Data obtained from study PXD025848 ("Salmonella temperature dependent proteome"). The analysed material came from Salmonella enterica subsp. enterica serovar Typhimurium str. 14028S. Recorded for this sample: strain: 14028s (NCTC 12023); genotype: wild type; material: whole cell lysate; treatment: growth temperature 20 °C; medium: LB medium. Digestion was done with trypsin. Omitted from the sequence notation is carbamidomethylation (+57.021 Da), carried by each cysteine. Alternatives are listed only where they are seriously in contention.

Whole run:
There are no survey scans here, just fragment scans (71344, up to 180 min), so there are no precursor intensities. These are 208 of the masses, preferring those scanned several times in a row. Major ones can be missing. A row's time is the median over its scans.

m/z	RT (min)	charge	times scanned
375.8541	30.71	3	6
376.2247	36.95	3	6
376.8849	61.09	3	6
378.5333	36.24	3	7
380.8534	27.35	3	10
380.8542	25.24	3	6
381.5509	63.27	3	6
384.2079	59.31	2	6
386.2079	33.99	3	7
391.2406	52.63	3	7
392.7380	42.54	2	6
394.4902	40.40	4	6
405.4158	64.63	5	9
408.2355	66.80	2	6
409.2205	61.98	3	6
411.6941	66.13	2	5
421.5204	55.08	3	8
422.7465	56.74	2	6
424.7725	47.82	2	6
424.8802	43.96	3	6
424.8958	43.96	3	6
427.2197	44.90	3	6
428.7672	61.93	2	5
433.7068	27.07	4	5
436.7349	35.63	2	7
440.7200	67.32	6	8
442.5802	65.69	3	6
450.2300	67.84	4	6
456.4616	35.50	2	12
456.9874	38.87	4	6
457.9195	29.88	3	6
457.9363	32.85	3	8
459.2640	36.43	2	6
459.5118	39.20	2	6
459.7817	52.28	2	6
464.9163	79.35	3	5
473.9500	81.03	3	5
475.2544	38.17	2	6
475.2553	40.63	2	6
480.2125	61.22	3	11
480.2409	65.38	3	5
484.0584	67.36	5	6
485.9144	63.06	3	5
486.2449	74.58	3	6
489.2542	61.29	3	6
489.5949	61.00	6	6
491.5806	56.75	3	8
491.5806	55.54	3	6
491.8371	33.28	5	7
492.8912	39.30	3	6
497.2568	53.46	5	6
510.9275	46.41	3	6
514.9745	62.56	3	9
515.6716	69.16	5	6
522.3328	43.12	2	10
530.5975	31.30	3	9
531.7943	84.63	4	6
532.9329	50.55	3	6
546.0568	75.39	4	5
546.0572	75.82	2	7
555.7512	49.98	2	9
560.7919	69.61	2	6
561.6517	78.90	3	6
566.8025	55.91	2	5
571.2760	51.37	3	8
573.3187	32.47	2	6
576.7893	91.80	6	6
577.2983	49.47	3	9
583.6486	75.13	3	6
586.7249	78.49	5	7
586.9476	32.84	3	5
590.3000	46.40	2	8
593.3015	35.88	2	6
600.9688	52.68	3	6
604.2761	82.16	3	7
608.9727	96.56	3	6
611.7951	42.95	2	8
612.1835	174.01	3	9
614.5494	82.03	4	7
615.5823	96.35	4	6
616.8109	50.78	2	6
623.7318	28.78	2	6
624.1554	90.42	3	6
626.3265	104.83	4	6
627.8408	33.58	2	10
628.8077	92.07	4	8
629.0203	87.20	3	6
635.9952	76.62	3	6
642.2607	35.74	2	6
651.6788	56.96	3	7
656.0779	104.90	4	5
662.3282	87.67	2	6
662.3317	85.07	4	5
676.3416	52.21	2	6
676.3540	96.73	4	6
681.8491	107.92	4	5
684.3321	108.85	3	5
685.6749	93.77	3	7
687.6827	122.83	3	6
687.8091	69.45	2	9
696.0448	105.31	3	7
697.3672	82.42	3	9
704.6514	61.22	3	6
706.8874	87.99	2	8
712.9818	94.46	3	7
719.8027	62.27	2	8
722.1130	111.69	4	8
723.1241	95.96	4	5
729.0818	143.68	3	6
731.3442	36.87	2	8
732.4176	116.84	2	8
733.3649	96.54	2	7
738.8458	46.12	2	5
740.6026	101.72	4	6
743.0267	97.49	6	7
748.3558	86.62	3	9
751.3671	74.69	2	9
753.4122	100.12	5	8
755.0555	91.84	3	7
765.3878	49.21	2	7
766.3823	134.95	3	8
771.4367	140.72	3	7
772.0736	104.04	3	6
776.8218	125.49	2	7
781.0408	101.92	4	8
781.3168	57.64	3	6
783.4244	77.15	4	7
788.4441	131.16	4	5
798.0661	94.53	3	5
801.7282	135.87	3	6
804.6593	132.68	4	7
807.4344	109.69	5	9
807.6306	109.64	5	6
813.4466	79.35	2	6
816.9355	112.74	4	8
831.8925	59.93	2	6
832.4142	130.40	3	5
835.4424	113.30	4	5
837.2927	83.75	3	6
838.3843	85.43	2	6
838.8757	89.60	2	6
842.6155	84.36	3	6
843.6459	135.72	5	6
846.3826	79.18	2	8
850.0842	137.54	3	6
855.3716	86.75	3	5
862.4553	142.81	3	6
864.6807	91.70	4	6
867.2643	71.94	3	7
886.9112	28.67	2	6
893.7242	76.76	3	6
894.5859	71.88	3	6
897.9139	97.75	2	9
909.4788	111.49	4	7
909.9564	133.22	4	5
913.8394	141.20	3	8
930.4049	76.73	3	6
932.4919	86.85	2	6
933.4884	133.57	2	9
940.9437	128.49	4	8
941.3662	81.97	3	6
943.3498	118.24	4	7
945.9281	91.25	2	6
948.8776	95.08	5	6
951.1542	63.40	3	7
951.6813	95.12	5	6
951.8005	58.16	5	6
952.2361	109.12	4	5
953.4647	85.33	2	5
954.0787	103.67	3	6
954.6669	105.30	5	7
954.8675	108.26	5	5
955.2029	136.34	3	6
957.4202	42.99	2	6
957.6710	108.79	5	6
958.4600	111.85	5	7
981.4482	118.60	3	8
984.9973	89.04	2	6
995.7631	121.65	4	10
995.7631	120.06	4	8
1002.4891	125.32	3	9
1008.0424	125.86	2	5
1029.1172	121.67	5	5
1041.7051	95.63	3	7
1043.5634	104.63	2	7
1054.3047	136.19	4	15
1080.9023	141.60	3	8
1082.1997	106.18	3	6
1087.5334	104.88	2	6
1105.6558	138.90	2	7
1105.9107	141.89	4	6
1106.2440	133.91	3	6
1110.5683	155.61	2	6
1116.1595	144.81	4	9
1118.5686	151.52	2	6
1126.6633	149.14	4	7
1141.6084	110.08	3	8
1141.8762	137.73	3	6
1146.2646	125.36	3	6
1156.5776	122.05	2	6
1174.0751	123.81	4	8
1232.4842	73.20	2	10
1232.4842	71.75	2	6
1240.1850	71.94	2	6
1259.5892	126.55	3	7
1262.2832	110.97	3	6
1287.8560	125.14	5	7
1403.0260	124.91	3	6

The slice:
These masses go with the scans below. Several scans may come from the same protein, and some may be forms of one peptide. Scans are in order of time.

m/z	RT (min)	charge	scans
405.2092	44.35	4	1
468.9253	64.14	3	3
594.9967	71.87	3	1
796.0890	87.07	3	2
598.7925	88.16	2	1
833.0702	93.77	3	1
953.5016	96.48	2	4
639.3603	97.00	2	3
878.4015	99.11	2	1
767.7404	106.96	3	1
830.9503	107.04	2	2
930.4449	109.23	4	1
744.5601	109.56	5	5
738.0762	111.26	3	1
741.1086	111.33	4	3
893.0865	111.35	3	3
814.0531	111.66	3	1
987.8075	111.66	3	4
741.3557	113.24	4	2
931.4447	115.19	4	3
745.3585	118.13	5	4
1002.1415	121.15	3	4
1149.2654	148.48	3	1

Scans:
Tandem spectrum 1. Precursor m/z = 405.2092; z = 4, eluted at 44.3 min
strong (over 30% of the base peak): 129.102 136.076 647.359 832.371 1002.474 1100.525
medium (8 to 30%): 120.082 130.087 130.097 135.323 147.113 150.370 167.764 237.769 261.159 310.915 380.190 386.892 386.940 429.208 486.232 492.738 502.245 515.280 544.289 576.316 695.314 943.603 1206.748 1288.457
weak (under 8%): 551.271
Peptide: GGHSGGEIHLGLGNANK
Certainty: 85%
Competing matches: n/a
Protein: Cytosol non-specific dipeptidase (pepD, A0A0F6AXC2)
Ions assigned: 129.10 [y1-H2O], 130.09 [y1-NH3], 147.11 [y1], 261.16 [y2], 429.21 [y4-NH3], 486.23 [y5-NH3], 492.74 [b11-H2O^2+], 695.31 [b8], 832.37 [b9], 1002.47 [b11]

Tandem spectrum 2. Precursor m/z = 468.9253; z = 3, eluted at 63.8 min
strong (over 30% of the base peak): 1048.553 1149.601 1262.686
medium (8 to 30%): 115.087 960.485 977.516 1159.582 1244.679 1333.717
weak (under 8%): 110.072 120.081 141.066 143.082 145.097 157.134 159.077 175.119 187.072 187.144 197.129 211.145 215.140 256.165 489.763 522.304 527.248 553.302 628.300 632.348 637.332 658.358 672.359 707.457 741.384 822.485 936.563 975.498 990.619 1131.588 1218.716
Peptide: AALTAPSRDTFVR
Certainty: 99%
Competing matches: n/a
Protein: Cytosol non-specific dipeptidase (pepD, A0A0F6AXC2)
Ions assigned: 115.09 [a2], 120.08 [F immonium], 143.08 [b2], 175.12 [y1], 187.14 [internal LT-CO], 197.13 [internal LT-H2O], 215.14 [internal LT], 256.17 [b3], 522.30 [y4], 637.33 [y5], 658.36 [y12-H2O^2+], 960.49 [y8-NH3], 977.52 [y8], 1048.55 [y9], 1131.59 [b11], 1149.60 [y10], 1244.68 [y11-H2O], 1262.69 [y11], 1333.72 [y12]

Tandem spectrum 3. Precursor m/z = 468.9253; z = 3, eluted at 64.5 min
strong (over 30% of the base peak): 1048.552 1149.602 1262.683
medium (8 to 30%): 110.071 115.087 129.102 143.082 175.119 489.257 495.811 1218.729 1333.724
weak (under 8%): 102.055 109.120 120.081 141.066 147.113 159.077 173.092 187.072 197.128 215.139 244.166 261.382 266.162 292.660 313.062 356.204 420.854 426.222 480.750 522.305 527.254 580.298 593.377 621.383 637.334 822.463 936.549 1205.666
Same precursor as scan 2. Recurring here: scan 2's b2, y1, y4, y5, y9, y10, y11 and y12.
Peptide: AALTAPSRDTFVR
Certainty: 99%
Competing matches: n/a
Protein: Cytosol non-specific dipeptidase (pepD, A0A0F6AXC2)
Ions assigned: 115.09 [a2], 120.08 [F immonium], 143.08 [b2], 173.09 [internal TA], 175.12 [y1], 197.13 [internal LT-H2O], 215.14 [internal LT], 480.75 [y8-NH3^2+], 489.26 [y8^2+], 522.31 [y4], 637.33 [y5], 1048.55 [y9], 1149.60 [y10], 1262.68 [y11], 1333.72 [y12]

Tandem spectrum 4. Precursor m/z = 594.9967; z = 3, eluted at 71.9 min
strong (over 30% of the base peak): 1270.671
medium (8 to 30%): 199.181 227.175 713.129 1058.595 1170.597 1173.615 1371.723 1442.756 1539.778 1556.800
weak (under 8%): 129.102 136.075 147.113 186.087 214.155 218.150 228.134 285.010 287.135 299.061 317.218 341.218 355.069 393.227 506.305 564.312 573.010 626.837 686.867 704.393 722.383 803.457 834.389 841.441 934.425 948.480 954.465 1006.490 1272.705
Peptide: LLNATPN[+0.9840]GVIRNSDVAK
Certainty: 98%
Competing matches: n/a
Protein: Cytosol non-specific dipeptidase (pepD, A0A0F6AXC2)
Ions assigned: 129.10 [y1-H2O], 147.11 [y1], 186.09 [internal NA], 199.18 [a2], 218.15 [y2], 227.18 [b2], 228.13 [internal LN], 287.14 [internal NAT], 317.22 [y3], 341.22 [b3], 626.84 [y12-H2O^2+], 1058.60 [y10], 1173.62 [y11], 1270.67 [y12], 1371.72 [y13], 1442.76 [y14], 1539.78 [y15-NH3], 1556.80 [y15]

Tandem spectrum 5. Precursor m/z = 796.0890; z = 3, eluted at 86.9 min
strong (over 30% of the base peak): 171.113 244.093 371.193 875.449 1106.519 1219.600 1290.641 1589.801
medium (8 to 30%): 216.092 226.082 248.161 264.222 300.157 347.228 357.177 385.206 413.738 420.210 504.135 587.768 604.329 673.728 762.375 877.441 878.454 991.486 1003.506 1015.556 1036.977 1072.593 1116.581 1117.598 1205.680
Peptide: NELAEKEKNLTLQLNEVASDK
Certainty: 90%
Competing matches: n/a
Protein: Cytosol non-specific dipeptidase (pepD, A0A0F6AXC2)
Ions assigned: 226.08 [b2-H2O], 244.09 [b2], 357.18 [b3], 420.21 [y4], 875.45 [y8], 1003.51 [y9], 1015.56 [y18^2+], 1116.58 [y10]
Another precursor seems to contribute: AVEALDNCIEQVTK [z=2] - 171.11 [b2], 248.16 [y2], 300.16 [b3], 347.23 [y3], 371.19 [b4], 604.33 [y5], 877.44 [y7], 991.49 [y8], 1106.52 [y9], 1219.60 [y10], 1290.64 [y11]

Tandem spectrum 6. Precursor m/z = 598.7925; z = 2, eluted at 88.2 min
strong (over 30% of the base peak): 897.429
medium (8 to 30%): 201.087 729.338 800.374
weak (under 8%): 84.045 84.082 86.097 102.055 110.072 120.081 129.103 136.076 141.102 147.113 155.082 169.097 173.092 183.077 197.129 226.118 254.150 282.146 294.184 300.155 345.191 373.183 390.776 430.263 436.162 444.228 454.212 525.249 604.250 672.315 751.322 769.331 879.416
Peptide: EAVPAGFACFK
Certainty: 99%
Competing matches: n/a
Protein: Cytosol non-specific dipeptidase (pepD, A0A0F6AXC2)
Ions assigned: 84.05 [E-H2O immonium], 84.08 [K-NH3 immonium], 102.06 [a1], 120.08 [F immonium], 129.10 [y1-H2O], 141.10 [internal PA-CO], 147.11 [y1], 169.10 [internal PA], 173.09 [a2], 183.08 [b2-H2O], 197.13 [internal VP], 201.09 [b2], 226.12 [internal PAG], 282.15 [b3-H2O], 294.18 [y2], 300.16 [b3], 436.16 [internal GFAC], 454.21 [y3], 525.25 [y4], 604.25 [internal PAGFAC], 672.32 [y5], 729.34 [y6], 800.37 [y7], 897.43 [y8]

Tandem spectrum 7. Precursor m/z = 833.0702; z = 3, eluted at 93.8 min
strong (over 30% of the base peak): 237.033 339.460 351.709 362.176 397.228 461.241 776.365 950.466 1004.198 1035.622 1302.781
Peptide: DVFVHFSAIQNDGYKSLDEGQK
Certainty: 60%
Competing matches: n/a
Protein: Cold shock protein CspA (cspA, P0A9Y2), if the peptide is right
Ions assigned: 362.18 [b3], 461.24 [b4], 776.37 [y7], 950.47 [y17^2+]

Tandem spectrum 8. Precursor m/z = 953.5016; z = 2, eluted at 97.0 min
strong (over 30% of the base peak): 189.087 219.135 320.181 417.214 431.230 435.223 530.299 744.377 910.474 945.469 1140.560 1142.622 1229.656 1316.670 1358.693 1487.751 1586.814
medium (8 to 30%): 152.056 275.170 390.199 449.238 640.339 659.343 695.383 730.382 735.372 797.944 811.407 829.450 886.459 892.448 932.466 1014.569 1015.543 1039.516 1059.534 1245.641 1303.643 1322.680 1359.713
Peptide: VSFTIESGAKGPAAGNVTSL
Certainty: 99%
Competing matches: n/a
Protein: Cold shock protein CspA (cspA, P0A9Y2)
Ions assigned: 189.09 [internal TS], 219.14 [y2], 320.18 [y3], 417.21 [b4-H2O], 435.22 [b4], 449.24 [internal SFTI], 530.30 [b5-H2O], 659.34 [b6-H2O], 735.37 [b16-H2O^2+], 744.38 [b16^2+], 829.45 [y9], 886.46 [y10], 892.45 [b9], 1014.57 [y11], 1059.53 [b11-H2O], 1142.62 [y13], 1229.66 [y14], 1245.64 [b13], 1316.67 [b14], 1358.69 [y15], 1487.75 [b16], 1586.81 [b17]

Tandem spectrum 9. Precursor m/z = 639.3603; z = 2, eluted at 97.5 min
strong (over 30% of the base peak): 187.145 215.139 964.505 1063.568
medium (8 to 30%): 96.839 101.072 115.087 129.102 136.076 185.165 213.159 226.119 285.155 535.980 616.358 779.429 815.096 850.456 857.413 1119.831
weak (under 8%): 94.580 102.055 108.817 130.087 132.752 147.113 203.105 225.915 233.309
Peptide: TLVNAYQDILK
Certainty: 99%
Competing matches: n/a
Protein: Cytosol non-specific dipeptidase (pepD, A0A0F6AXC2)
Ions assigned: 101.07 [Q immonium], 129.10 [y1-H2O], 130.09 [y1-NH3], 136.08 [Y immonium], 147.11 [y1], 185.17 [internal LV-CO], 187.15 [a2], 213.16 [internal LV], 215.14 [b2], 285.16 [internal VNA], 616.36 [y5], 779.43 [y6], 850.46 [y7], 964.51 [y8], 1063.57 [y9]

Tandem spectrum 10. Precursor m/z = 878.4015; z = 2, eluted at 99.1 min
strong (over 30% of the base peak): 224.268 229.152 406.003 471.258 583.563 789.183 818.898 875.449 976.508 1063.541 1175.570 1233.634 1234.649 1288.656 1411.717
Peptide: MDNAYNATLLNSEGSR
Certainty: 60%
Competing matches: n/a
Protein: histidine kinase (dpiB_5, A0A379WEZ9), if the peptide is right
Ions assigned: 875.45 [y8], 976.51 [y9]

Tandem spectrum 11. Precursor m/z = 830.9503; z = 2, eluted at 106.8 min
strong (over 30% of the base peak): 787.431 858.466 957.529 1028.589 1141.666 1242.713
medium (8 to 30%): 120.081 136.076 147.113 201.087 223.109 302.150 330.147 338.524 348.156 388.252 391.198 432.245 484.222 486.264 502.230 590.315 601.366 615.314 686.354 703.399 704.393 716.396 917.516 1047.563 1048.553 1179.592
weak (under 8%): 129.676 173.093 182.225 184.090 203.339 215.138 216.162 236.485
Peptide: EAFATLAVAADNVGALK
Certainty: 99%
Competing matches: n/a
Protein: Cytosol non-specific dipeptidase (pepD, A0A0F6AXC2)
Ions assigned: 120.08 [F immonium], 147.11 [y1], 173.09 [a2], 201.09 [b2], 215.14 [internal TL], 330.15 [b3-H2O], 348.16 [b3], 388.25 [y4], 391.20 [internal AFAT], 502.23 [b5-H2O], 601.37 [y6], 615.31 [b6-H2O], 686.35 [b7-H2O], 716.40 [y7], 787.43 [y8], 858.47 [y9], 957.53 [y10], 1028.59 [y11], 1141.67 [y12], 1242.71 [y13]

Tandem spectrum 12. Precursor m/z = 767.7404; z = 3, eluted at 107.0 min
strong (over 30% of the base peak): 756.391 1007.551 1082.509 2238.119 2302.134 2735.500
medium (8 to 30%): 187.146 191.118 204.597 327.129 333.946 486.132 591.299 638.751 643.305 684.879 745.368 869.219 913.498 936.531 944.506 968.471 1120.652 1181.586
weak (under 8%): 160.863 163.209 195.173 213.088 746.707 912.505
Peptide: RDLEEIPDNVIADLDIHPVK
Certainty: 90%
Competing matches: n/a
Protein: Lon protease (lon, A0A0F6AXS9)
Ions assigned: 327.13 [internal PDN], 591.30 [b10^2+], 643.31 [b5], 756.39 [b6], 936.53 [y8], 968.47 [b8], 1007.55 [y9], 1082.51 [b9], 1120.65 [y10], 1181.59 [b10]

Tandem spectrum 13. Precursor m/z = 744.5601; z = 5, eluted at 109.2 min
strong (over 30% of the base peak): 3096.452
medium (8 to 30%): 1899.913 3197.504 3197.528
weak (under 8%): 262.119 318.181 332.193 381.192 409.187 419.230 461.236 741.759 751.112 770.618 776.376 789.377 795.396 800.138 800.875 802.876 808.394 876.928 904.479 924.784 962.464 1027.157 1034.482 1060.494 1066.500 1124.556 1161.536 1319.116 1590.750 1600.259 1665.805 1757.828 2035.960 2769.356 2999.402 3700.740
Peptide: GFGFITPDDGSKDVFVHFSAIQNDGYKSLDEGQK
Certainty: 90%
Competing matches: n/a
Protein: Cold shock protein CspA (cspA, P0A9Y2)
Ions assigned: 262.12 [b3], 318.18 [internal GFI], 332.19 [y3], 381.19 [a4], 409.19 [b4], 419.23 [internal GFIT], 461.24 [y4], 776.38 [y7], 876.93 [y16^2+], 904.48 [y8], 1066.50 [y29^3+], 1124.56 [y10], 1590.75 [y29-NH3^2+], 1665.81 [y15], 1757.83 [y32^2+], 1899.91 [y17], 2035.96 [b19-H2O], 2769.36 [y25], 2999.40 [y27], 3096.45 [y28], 3197.50 [y29]

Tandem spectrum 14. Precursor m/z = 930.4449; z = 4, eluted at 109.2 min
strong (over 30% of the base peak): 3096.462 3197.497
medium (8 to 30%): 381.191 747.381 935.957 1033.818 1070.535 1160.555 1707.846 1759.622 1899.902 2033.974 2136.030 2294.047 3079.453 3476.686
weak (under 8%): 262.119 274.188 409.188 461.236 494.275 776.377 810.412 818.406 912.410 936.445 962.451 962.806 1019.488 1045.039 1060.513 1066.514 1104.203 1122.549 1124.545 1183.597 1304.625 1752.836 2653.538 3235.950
Same neutral mass as scan 13, in a different charge state and at about the same time. Recurring here: that scan's b4, y4, y7, y10, y17, y28, y29 and y29^3+.
Peptide: GFGFITPDDGSKDVFVHFSAIQNDGYKSLDEGQK
Certainty: 90%
Competing matches: n/a
Protein: Cold shock protein CspA (cspA, P0A9Y2)
Ions assigned: 262.12 [b3], 381.19 [a4], 409.19 [b4], 461.24 [y4], 776.38 [y7], 1066.51 [y29^3+], 1104.20 [y30^3+], 1124.55 [y10], 1183.60 [b22^2+], 1304.63 [y23-NH3^2+], 1752.84 [y16], 1899.90 [y17], 2136.03 [y19], 3079.45 [y28-NH3], 3096.46 [y28], 3197.50 [y29]

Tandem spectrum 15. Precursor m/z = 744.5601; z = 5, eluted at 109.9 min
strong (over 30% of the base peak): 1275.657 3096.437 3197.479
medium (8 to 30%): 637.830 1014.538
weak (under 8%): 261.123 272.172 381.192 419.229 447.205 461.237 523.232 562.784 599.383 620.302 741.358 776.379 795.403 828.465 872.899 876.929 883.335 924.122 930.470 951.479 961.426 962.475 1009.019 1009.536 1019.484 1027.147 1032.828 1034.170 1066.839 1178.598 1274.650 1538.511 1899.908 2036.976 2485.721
Same precursor as scan 13. Recurring here: scan 13's y4, y7, y16^2+, y17, y28 and y29.
Peptide: GFGFITPDDGSKDVFVHFSAIQNDGYKSLDEGQK
Certainty: 90%
Competing matches: n/a
Protein: Cold shock protein CspA (cspA, P0A9Y2)
Ions assigned: 419.23 [internal GFIT], 461.24 [y4], 562.78 [y10^2+], 620.30 [y11^2+], 741.36 [y13^2+], 776.38 [y7], 876.93 [y16^2+], 1032.83 [y28^3+], 1899.91 [y17], 2036.98 [y18], 3096.44 [y28], 3197.48 [y29]

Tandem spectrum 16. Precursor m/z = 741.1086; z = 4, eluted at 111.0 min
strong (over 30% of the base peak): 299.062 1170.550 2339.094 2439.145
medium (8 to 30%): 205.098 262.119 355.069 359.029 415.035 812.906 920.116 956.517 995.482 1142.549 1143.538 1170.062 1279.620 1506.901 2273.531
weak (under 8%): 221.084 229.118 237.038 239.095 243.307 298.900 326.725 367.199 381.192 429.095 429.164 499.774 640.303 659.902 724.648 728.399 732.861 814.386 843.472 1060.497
Relative to scan 14, this peptide measures about 757.35 Da lighter. The peaks in common include that scan's b3. Moved by the same mass: scan 14's y10 to 367.20 (y3 here), y16 to 995.48 (y9 here), y17 to 1142.55 (y10 here), y28 to 2339.09 (y21 here).
Peptide: GFGFITPDDGSKDVFVHFSAIQNDGYK
Certainty: 90%
Competing matches: n/a
Protein: Cold shock protein CspA (cspA, P0A9Y2)
Ions assigned: 205.10 [b2], 262.12 [b3], 367.20 [y3], 429.16 [internal TPDD], 640.30 [y11^2+], 812.91 [y14^2+], 995.48 [y9], 1142.55 [y10], 1170.06 [y21^2+], 1279.62 [y11], 2339.09 [y21]

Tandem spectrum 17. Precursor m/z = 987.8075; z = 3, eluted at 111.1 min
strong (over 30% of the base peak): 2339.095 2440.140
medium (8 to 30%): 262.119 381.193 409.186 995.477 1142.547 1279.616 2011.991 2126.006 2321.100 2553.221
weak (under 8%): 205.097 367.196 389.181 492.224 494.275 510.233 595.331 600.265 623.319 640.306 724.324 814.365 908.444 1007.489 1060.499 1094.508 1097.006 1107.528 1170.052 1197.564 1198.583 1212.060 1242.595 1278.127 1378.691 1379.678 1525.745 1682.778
Same neutral mass as scan 16, in a different charge state and at about the same time. Recurring here: scan 16's b3, y3, y9, y10, y11, y11^2+, y21 and y21^2+.
Peptide: GFGFITPDDGSKDVFVHFSAIQNDGYK
Certainty: 99%
Competing matches: n/a
Protein: Cold shock protein CspA (cspA, P0A9Y2)
Ions assigned: 205.10 [b2], 262.12 [b3], 367.20 [y3], 381.19 [a4], 409.19 [b4], 600.27 [internal PDDGSK], 623.32 [b6], 640.31 [y11^2+], 724.32 [y6], 908.44 [y8], 995.48 [y9], 1142.55 [y10], 1170.05 [y21^2+], 1212.06 [y22-NH3^2+], 1279.62 [y11], 1525.75 [y13], 2011.99 [y18], 2321.10 [y21-H2O], 2339.10 [y21], 2440.14 [y22], 2553.22 [y23]

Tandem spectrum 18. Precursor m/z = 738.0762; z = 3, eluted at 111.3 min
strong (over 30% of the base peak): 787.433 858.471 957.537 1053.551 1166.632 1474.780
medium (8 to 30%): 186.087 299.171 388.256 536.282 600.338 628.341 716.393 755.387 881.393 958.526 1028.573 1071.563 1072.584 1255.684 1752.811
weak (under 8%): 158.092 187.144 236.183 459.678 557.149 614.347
Relative to scan 11, this peptide measures about 551.32 Da heavier. Shared peaks include scan 11's y4, y7, y8, y9, y10 and y11.
Peptide: NAIPREAFATLAVAADNVGALK
Certainty: 90%
Competing matches: n/a
Protein: Cytosol non-specific dipeptidase (pepD, A0A0F6AXC2)
Ions assigned: 158.09 [a2], 186.09 [b2], 299.17 [b3], 388.26 [y4], 536.28 [b10^2+], 628.34 [b12^2+], 716.39 [y7], 787.43 [y8], 858.47 [y9], 957.54 [y10], 1028.57 [y11], 1053.55 [b10-H2O], 1071.56 [b10], 1166.63 [b11-H2O], 1255.68 [b12]

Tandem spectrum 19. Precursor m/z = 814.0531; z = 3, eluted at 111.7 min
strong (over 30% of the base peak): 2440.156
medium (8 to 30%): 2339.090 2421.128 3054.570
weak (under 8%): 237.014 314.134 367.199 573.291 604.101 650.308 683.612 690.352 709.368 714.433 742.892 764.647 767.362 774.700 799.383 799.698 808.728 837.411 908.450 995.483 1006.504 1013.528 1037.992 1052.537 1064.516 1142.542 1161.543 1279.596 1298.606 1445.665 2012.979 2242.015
Against scan 17, the neutral mass is about 521.26 Da lighter. The peaks in common include scan 17's y3, y8, y9, y10, y11 and y21.
Peptide: TPDDGSKDVFVHFSAIQNDGYK
Certainty: 90%
Competing matches: n/a
Protein: Cold shock protein CspA (cspA, P0A9Y2)
Ions assigned: 314.13 [b3], 367.20 [y3], 837.41 [y7], 908.45 [y8], 995.48 [y9], 1006.50 [y18^2+], 1142.54 [y10], 1161.54 [b11], 1279.60 [y11], 1298.61 [b12], 1445.67 [b13], 2242.02 [y20], 2339.09 [y21], 2440.16 [parent]

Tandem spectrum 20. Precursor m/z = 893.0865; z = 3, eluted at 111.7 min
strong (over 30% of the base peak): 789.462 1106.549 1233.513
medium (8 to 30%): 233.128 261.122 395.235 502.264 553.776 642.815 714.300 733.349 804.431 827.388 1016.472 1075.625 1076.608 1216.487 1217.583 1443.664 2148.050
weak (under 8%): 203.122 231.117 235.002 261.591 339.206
Peptide: NSDTVHDFTTDPIQPYIDGEWVK
Certainty: 60%
Competing matches: n/a
Protein: Cytosol non-specific dipeptidase (pepD, A0A0F6AXC2), if the peptide is right
Ions assigned: 233.13 [internal PY-CO], 261.12 [internal PY], 502.26 [internal IQPY], 553.78 [y9^2+], 733.35 [y6], 1106.55 [y9], 1216.49 [b11-NH3], 1217.58 [y10-NH3], 1233.51 [b11], 1443.66 [b13]

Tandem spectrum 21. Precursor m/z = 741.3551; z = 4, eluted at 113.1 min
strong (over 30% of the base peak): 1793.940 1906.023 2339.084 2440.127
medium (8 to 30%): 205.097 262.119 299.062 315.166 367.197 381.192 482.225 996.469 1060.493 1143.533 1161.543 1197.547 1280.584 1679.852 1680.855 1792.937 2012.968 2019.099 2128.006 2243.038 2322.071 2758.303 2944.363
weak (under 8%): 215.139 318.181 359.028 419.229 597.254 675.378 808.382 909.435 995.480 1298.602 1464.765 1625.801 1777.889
Relative to scan 16, this peptide measures about 0.99 Da heavier. The peaks in common include scan 16's b2, b3 and y3. Moved by the same mass: scan 16's y9 to 996.47, y10 to 1143.53, y11 to 1280.58.
Peptide: GFGFITPDDGSKDVFVHFSAIQN[+0.9840]DGYK
Certainty: 98%
Competing matches: n/a
Protein: Cold shock protein CspA (cspA, P0A9Y2)
Ions assigned: 205.10 [b2], 262.12 [b3], 318.18 [internal GFI], 367.20 [y3], 419.23 [internal GFIT], 482.23 [y4], 597.25 [y5], 909.44 [y8], 996.47 [y9], 1143.53 [y10], 1161.54 [y21-H2O^2+], 1280.58 [y11], 1298.60 [b24^2+], 1625.80 [y14], 2012.97 [y18], 2128.01 [y19], 2243.04 [y20], 2322.07 [y21-H2O], 2758.30 [y25]

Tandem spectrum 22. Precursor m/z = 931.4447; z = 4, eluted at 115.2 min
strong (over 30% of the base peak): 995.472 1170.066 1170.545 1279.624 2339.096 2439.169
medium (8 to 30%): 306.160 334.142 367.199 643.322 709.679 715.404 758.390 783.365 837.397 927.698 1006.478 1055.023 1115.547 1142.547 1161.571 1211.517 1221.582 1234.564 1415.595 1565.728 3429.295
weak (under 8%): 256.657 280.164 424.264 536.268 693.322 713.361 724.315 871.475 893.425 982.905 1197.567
Against scan 16, the neutral mass is about 761.34 Da heavier. Recurring here: that scan's y3, y9, y10, y11, y21 and y21^2+.
Peptide: WFNADKGFGFITPDDGSKDVFVHFSAIQNDGYK
Certainty: 90%
Competing matches: n/a
Protein: Cold shock protein CspA (cspA, P0A9Y2)
Ions assigned: 306.16 [a2], 367.20 [y3], 709.68 [y19^3+], 724.32 [y6], 837.40 [y7], 995.47 [y9], 1006.48 [y18^2+], 1055.02 [y19-H2O^2+], 1142.55 [y10], 1170.07 [y21^2+], 1170.55 [b10], 1279.62 [y11], 2339.10 [y21]

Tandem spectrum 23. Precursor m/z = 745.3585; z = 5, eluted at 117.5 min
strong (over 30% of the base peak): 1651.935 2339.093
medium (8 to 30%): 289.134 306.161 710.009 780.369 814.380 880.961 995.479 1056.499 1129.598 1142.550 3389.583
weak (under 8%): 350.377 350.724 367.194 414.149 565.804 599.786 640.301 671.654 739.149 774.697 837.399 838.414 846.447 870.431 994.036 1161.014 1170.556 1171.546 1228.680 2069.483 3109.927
Same neutral mass as scan 22, at another charge, but 2 min later. Recurring here: that scan's b10, y3, y7, y9, y10 and y21.
Peptide: WFNADKGFGFITPDDGSKDVFVHFSAIQNDGYK
Certainty: 90%
Competing matches: n/a
Protein: Cold shock protein CspA (cspA, P0A9Y2)
Ions assigned: 306.16 [a2], 367.19 [y3], 640.30 [y11^2+], 780.37 [y21^3+], 837.40 [y7], 870.43 [y15^2+], 995.48 [y9], 1142.55 [y10], 1170.56 [b10], 2339.09 [y21], 3389.58 [y31]

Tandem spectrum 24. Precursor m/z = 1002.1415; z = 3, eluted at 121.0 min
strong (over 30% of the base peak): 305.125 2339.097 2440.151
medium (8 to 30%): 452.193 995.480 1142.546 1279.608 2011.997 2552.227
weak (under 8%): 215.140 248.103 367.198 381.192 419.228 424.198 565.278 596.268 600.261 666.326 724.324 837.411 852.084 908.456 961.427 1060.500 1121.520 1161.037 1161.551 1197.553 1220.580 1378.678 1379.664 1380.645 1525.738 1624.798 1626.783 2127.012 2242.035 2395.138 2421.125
Compared with scan 16, this peptide measures about 43.00 Da heavier. The peaks in common include scan 16's y3, y9, y10, y11 and y21. Shifted by that mass: that scan's b3 to 305.13.
Peptide: [+43.0058]-GFGFITPDDGSKDVFVHFSAIQNDGYK
Certainty: 90%
Competing matches: n/a
Protein: Cold shock protein CspA (cspA, P0A9Y2)
Ions assigned: 215.14 [internal IT], 248.10 [b2], 305.13 [b3], 367.20 [y3], 419.23 [internal GFIT], 424.20 [a4], 452.19 [b4], 565.28 [b5], 596.27 [y5], 600.26 [internal PDDGSK], 666.33 [b6], 724.32 [y6], 837.41 [y7], 908.46 [y8], 995.48 [y9], 1121.52 [y20^2+], 1142.55 [y10], 1161.04 [y21-H2O^2+], 1220.58 [y22^2+], 1279.61 [y11], 1378.68 [y12], 1525.74 [y13], 2012.00 [y18], 2127.01 [y19], 2242.04 [y20], 2339.10 [y21], 2440.15 [y22]

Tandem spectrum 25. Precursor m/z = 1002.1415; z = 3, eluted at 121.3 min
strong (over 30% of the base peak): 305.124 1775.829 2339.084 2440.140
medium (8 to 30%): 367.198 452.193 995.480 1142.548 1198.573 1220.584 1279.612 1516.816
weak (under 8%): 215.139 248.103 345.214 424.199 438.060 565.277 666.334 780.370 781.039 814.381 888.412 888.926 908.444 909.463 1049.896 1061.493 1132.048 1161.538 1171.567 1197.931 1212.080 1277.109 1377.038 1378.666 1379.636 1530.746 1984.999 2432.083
Peptide: [+43.0058]-GFGFITPDDGSKDVFVHFSAIQNDGYK
Certainty: 40%
Competing matches: n/a
Protein: Cold shock protein CspA (cspA, P0A9Y2), if the peptide is right
Ions assigned: 215.14 [internal IT], 248.10 [b2], 305.12 [b3], 367.20 [y3], 424.20 [a4], 452.19 [b4], 565.28 [b5], 908.44 [y8], 995.48 [y9], 1132.05 [b21-H2O^2+], 1142.55 [y10], 1161.54 [y21-NH3^2+], 1220.58 [y22^2+], 1277.11 [y23^2+], 1279.61 [y11], 1378.67 [y12], 2339.08 [y21], 2440.14 [y22]

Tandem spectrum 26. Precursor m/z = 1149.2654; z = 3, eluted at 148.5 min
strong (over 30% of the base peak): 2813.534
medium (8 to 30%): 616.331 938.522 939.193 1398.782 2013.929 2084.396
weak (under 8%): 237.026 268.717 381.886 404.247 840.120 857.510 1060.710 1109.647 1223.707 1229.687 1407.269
Peptide: EASTDEPGVNDLFTVGTVASILQMLKLPDGTVK
Certainty: 60%
Competing matches: n/a
Protein: Lon protease (lon, A0A0F6AXS9), if the peptide is right
Ions assigned: 404.25 [y4], 616.33 [y6], 857.51 [y8], 1109.65 [y21^2+], 1223.71 [y23^2+], 1229.69 [y11], 1398.78 [y27-NH3^2+], 1407.27 [y27^2+], 2813.53 [y27]

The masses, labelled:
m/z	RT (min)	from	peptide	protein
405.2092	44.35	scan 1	GGHSGGEIHLGLGNANK	pepD
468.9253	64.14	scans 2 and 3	AALTAPSRDTFVR	pepD
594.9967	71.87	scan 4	LLNATPN[+0.9840]GVIRNSDVAK	pepD
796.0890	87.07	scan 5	NELAEKEKNLTLQLNEVASDK	pepD
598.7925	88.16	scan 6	EAVPAGFACFK	pepD
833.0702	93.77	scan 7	DVFVHFSAIQNDGYKSLDEGQK (uncertain)	cspA, if the peptide is right
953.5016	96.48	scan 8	VSFTIESGAKGPAAGNVTSL	cspA
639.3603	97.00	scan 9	TLVNAYQDILK	pepD
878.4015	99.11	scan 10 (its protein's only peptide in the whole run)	MDNAYNATLLNSEGSR (uncertain)	histidine kinase (A0A379WEZ9), if the peptide is right (rests on one peptide)
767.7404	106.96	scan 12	RDLEEIPDNVIADLDIHPVK	lon
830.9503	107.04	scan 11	EAFATLAVAADNVGALK	pepD
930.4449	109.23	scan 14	GFGFITPDDGSKDVFVHFSAIQNDGYKSLDEGQK	cspA
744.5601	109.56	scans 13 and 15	GFGFITPDDGSKDVFVHFSAIQNDGYKSLDEGQK	cspA
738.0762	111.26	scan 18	NAIPREAFATLAVAADNVGALK	pepD
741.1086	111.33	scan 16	GFGFITPDDGSKDVFVHFSAIQNDGYK	cspA
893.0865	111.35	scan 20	NSDTVHDFTTDPIQPYIDGEWVK (uncertain)	pepD, if the peptide is right
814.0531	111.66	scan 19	TPDDGSKDVFVHFSAIQNDGYK	cspA
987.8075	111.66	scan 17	GFGFITPDDGSKDVFVHFSAIQNDGYK	cspA
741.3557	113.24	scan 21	GFGFITPDDGSKDVFVHFSAIQN[+0.9840]DGYK	cspA
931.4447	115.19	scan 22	WFNADKGFGFITPDDGSKDVFVHFSAIQNDGYK	cspA
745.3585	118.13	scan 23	WFNADKGFGFITPDDGSKDVFVHFSAIQNDGYK	cspA
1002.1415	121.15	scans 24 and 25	[+43.0058]-GFGFITPDDGSKDVFVHFSAIQNDGYK	cspA
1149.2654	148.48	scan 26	EASTDEPGVNDLFTVGTVASILQMLKLPDGTVK (uncertain)	lon, if the peptide is right

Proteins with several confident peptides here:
- Scans 1, 2, 3, 4, 5, 6, 9, 11 and 18: 8 peptides of Cytosol non-specific dipeptidase (pepD, A0A0F6AXC2). These scans cover residues 195-205, 213-229 and 256-339 of its 485 residues. Scan 20 may belong here too.
- Scans 8, 13, 14, 15, 16, 17, 19, 21, 22, 23 and 24: 5 peptides of Cold shock protein CspA (cspA, P0A9Y2). These scans cover residues 11-70 of its 70 residues. Scans 7 and 25 may belong here too.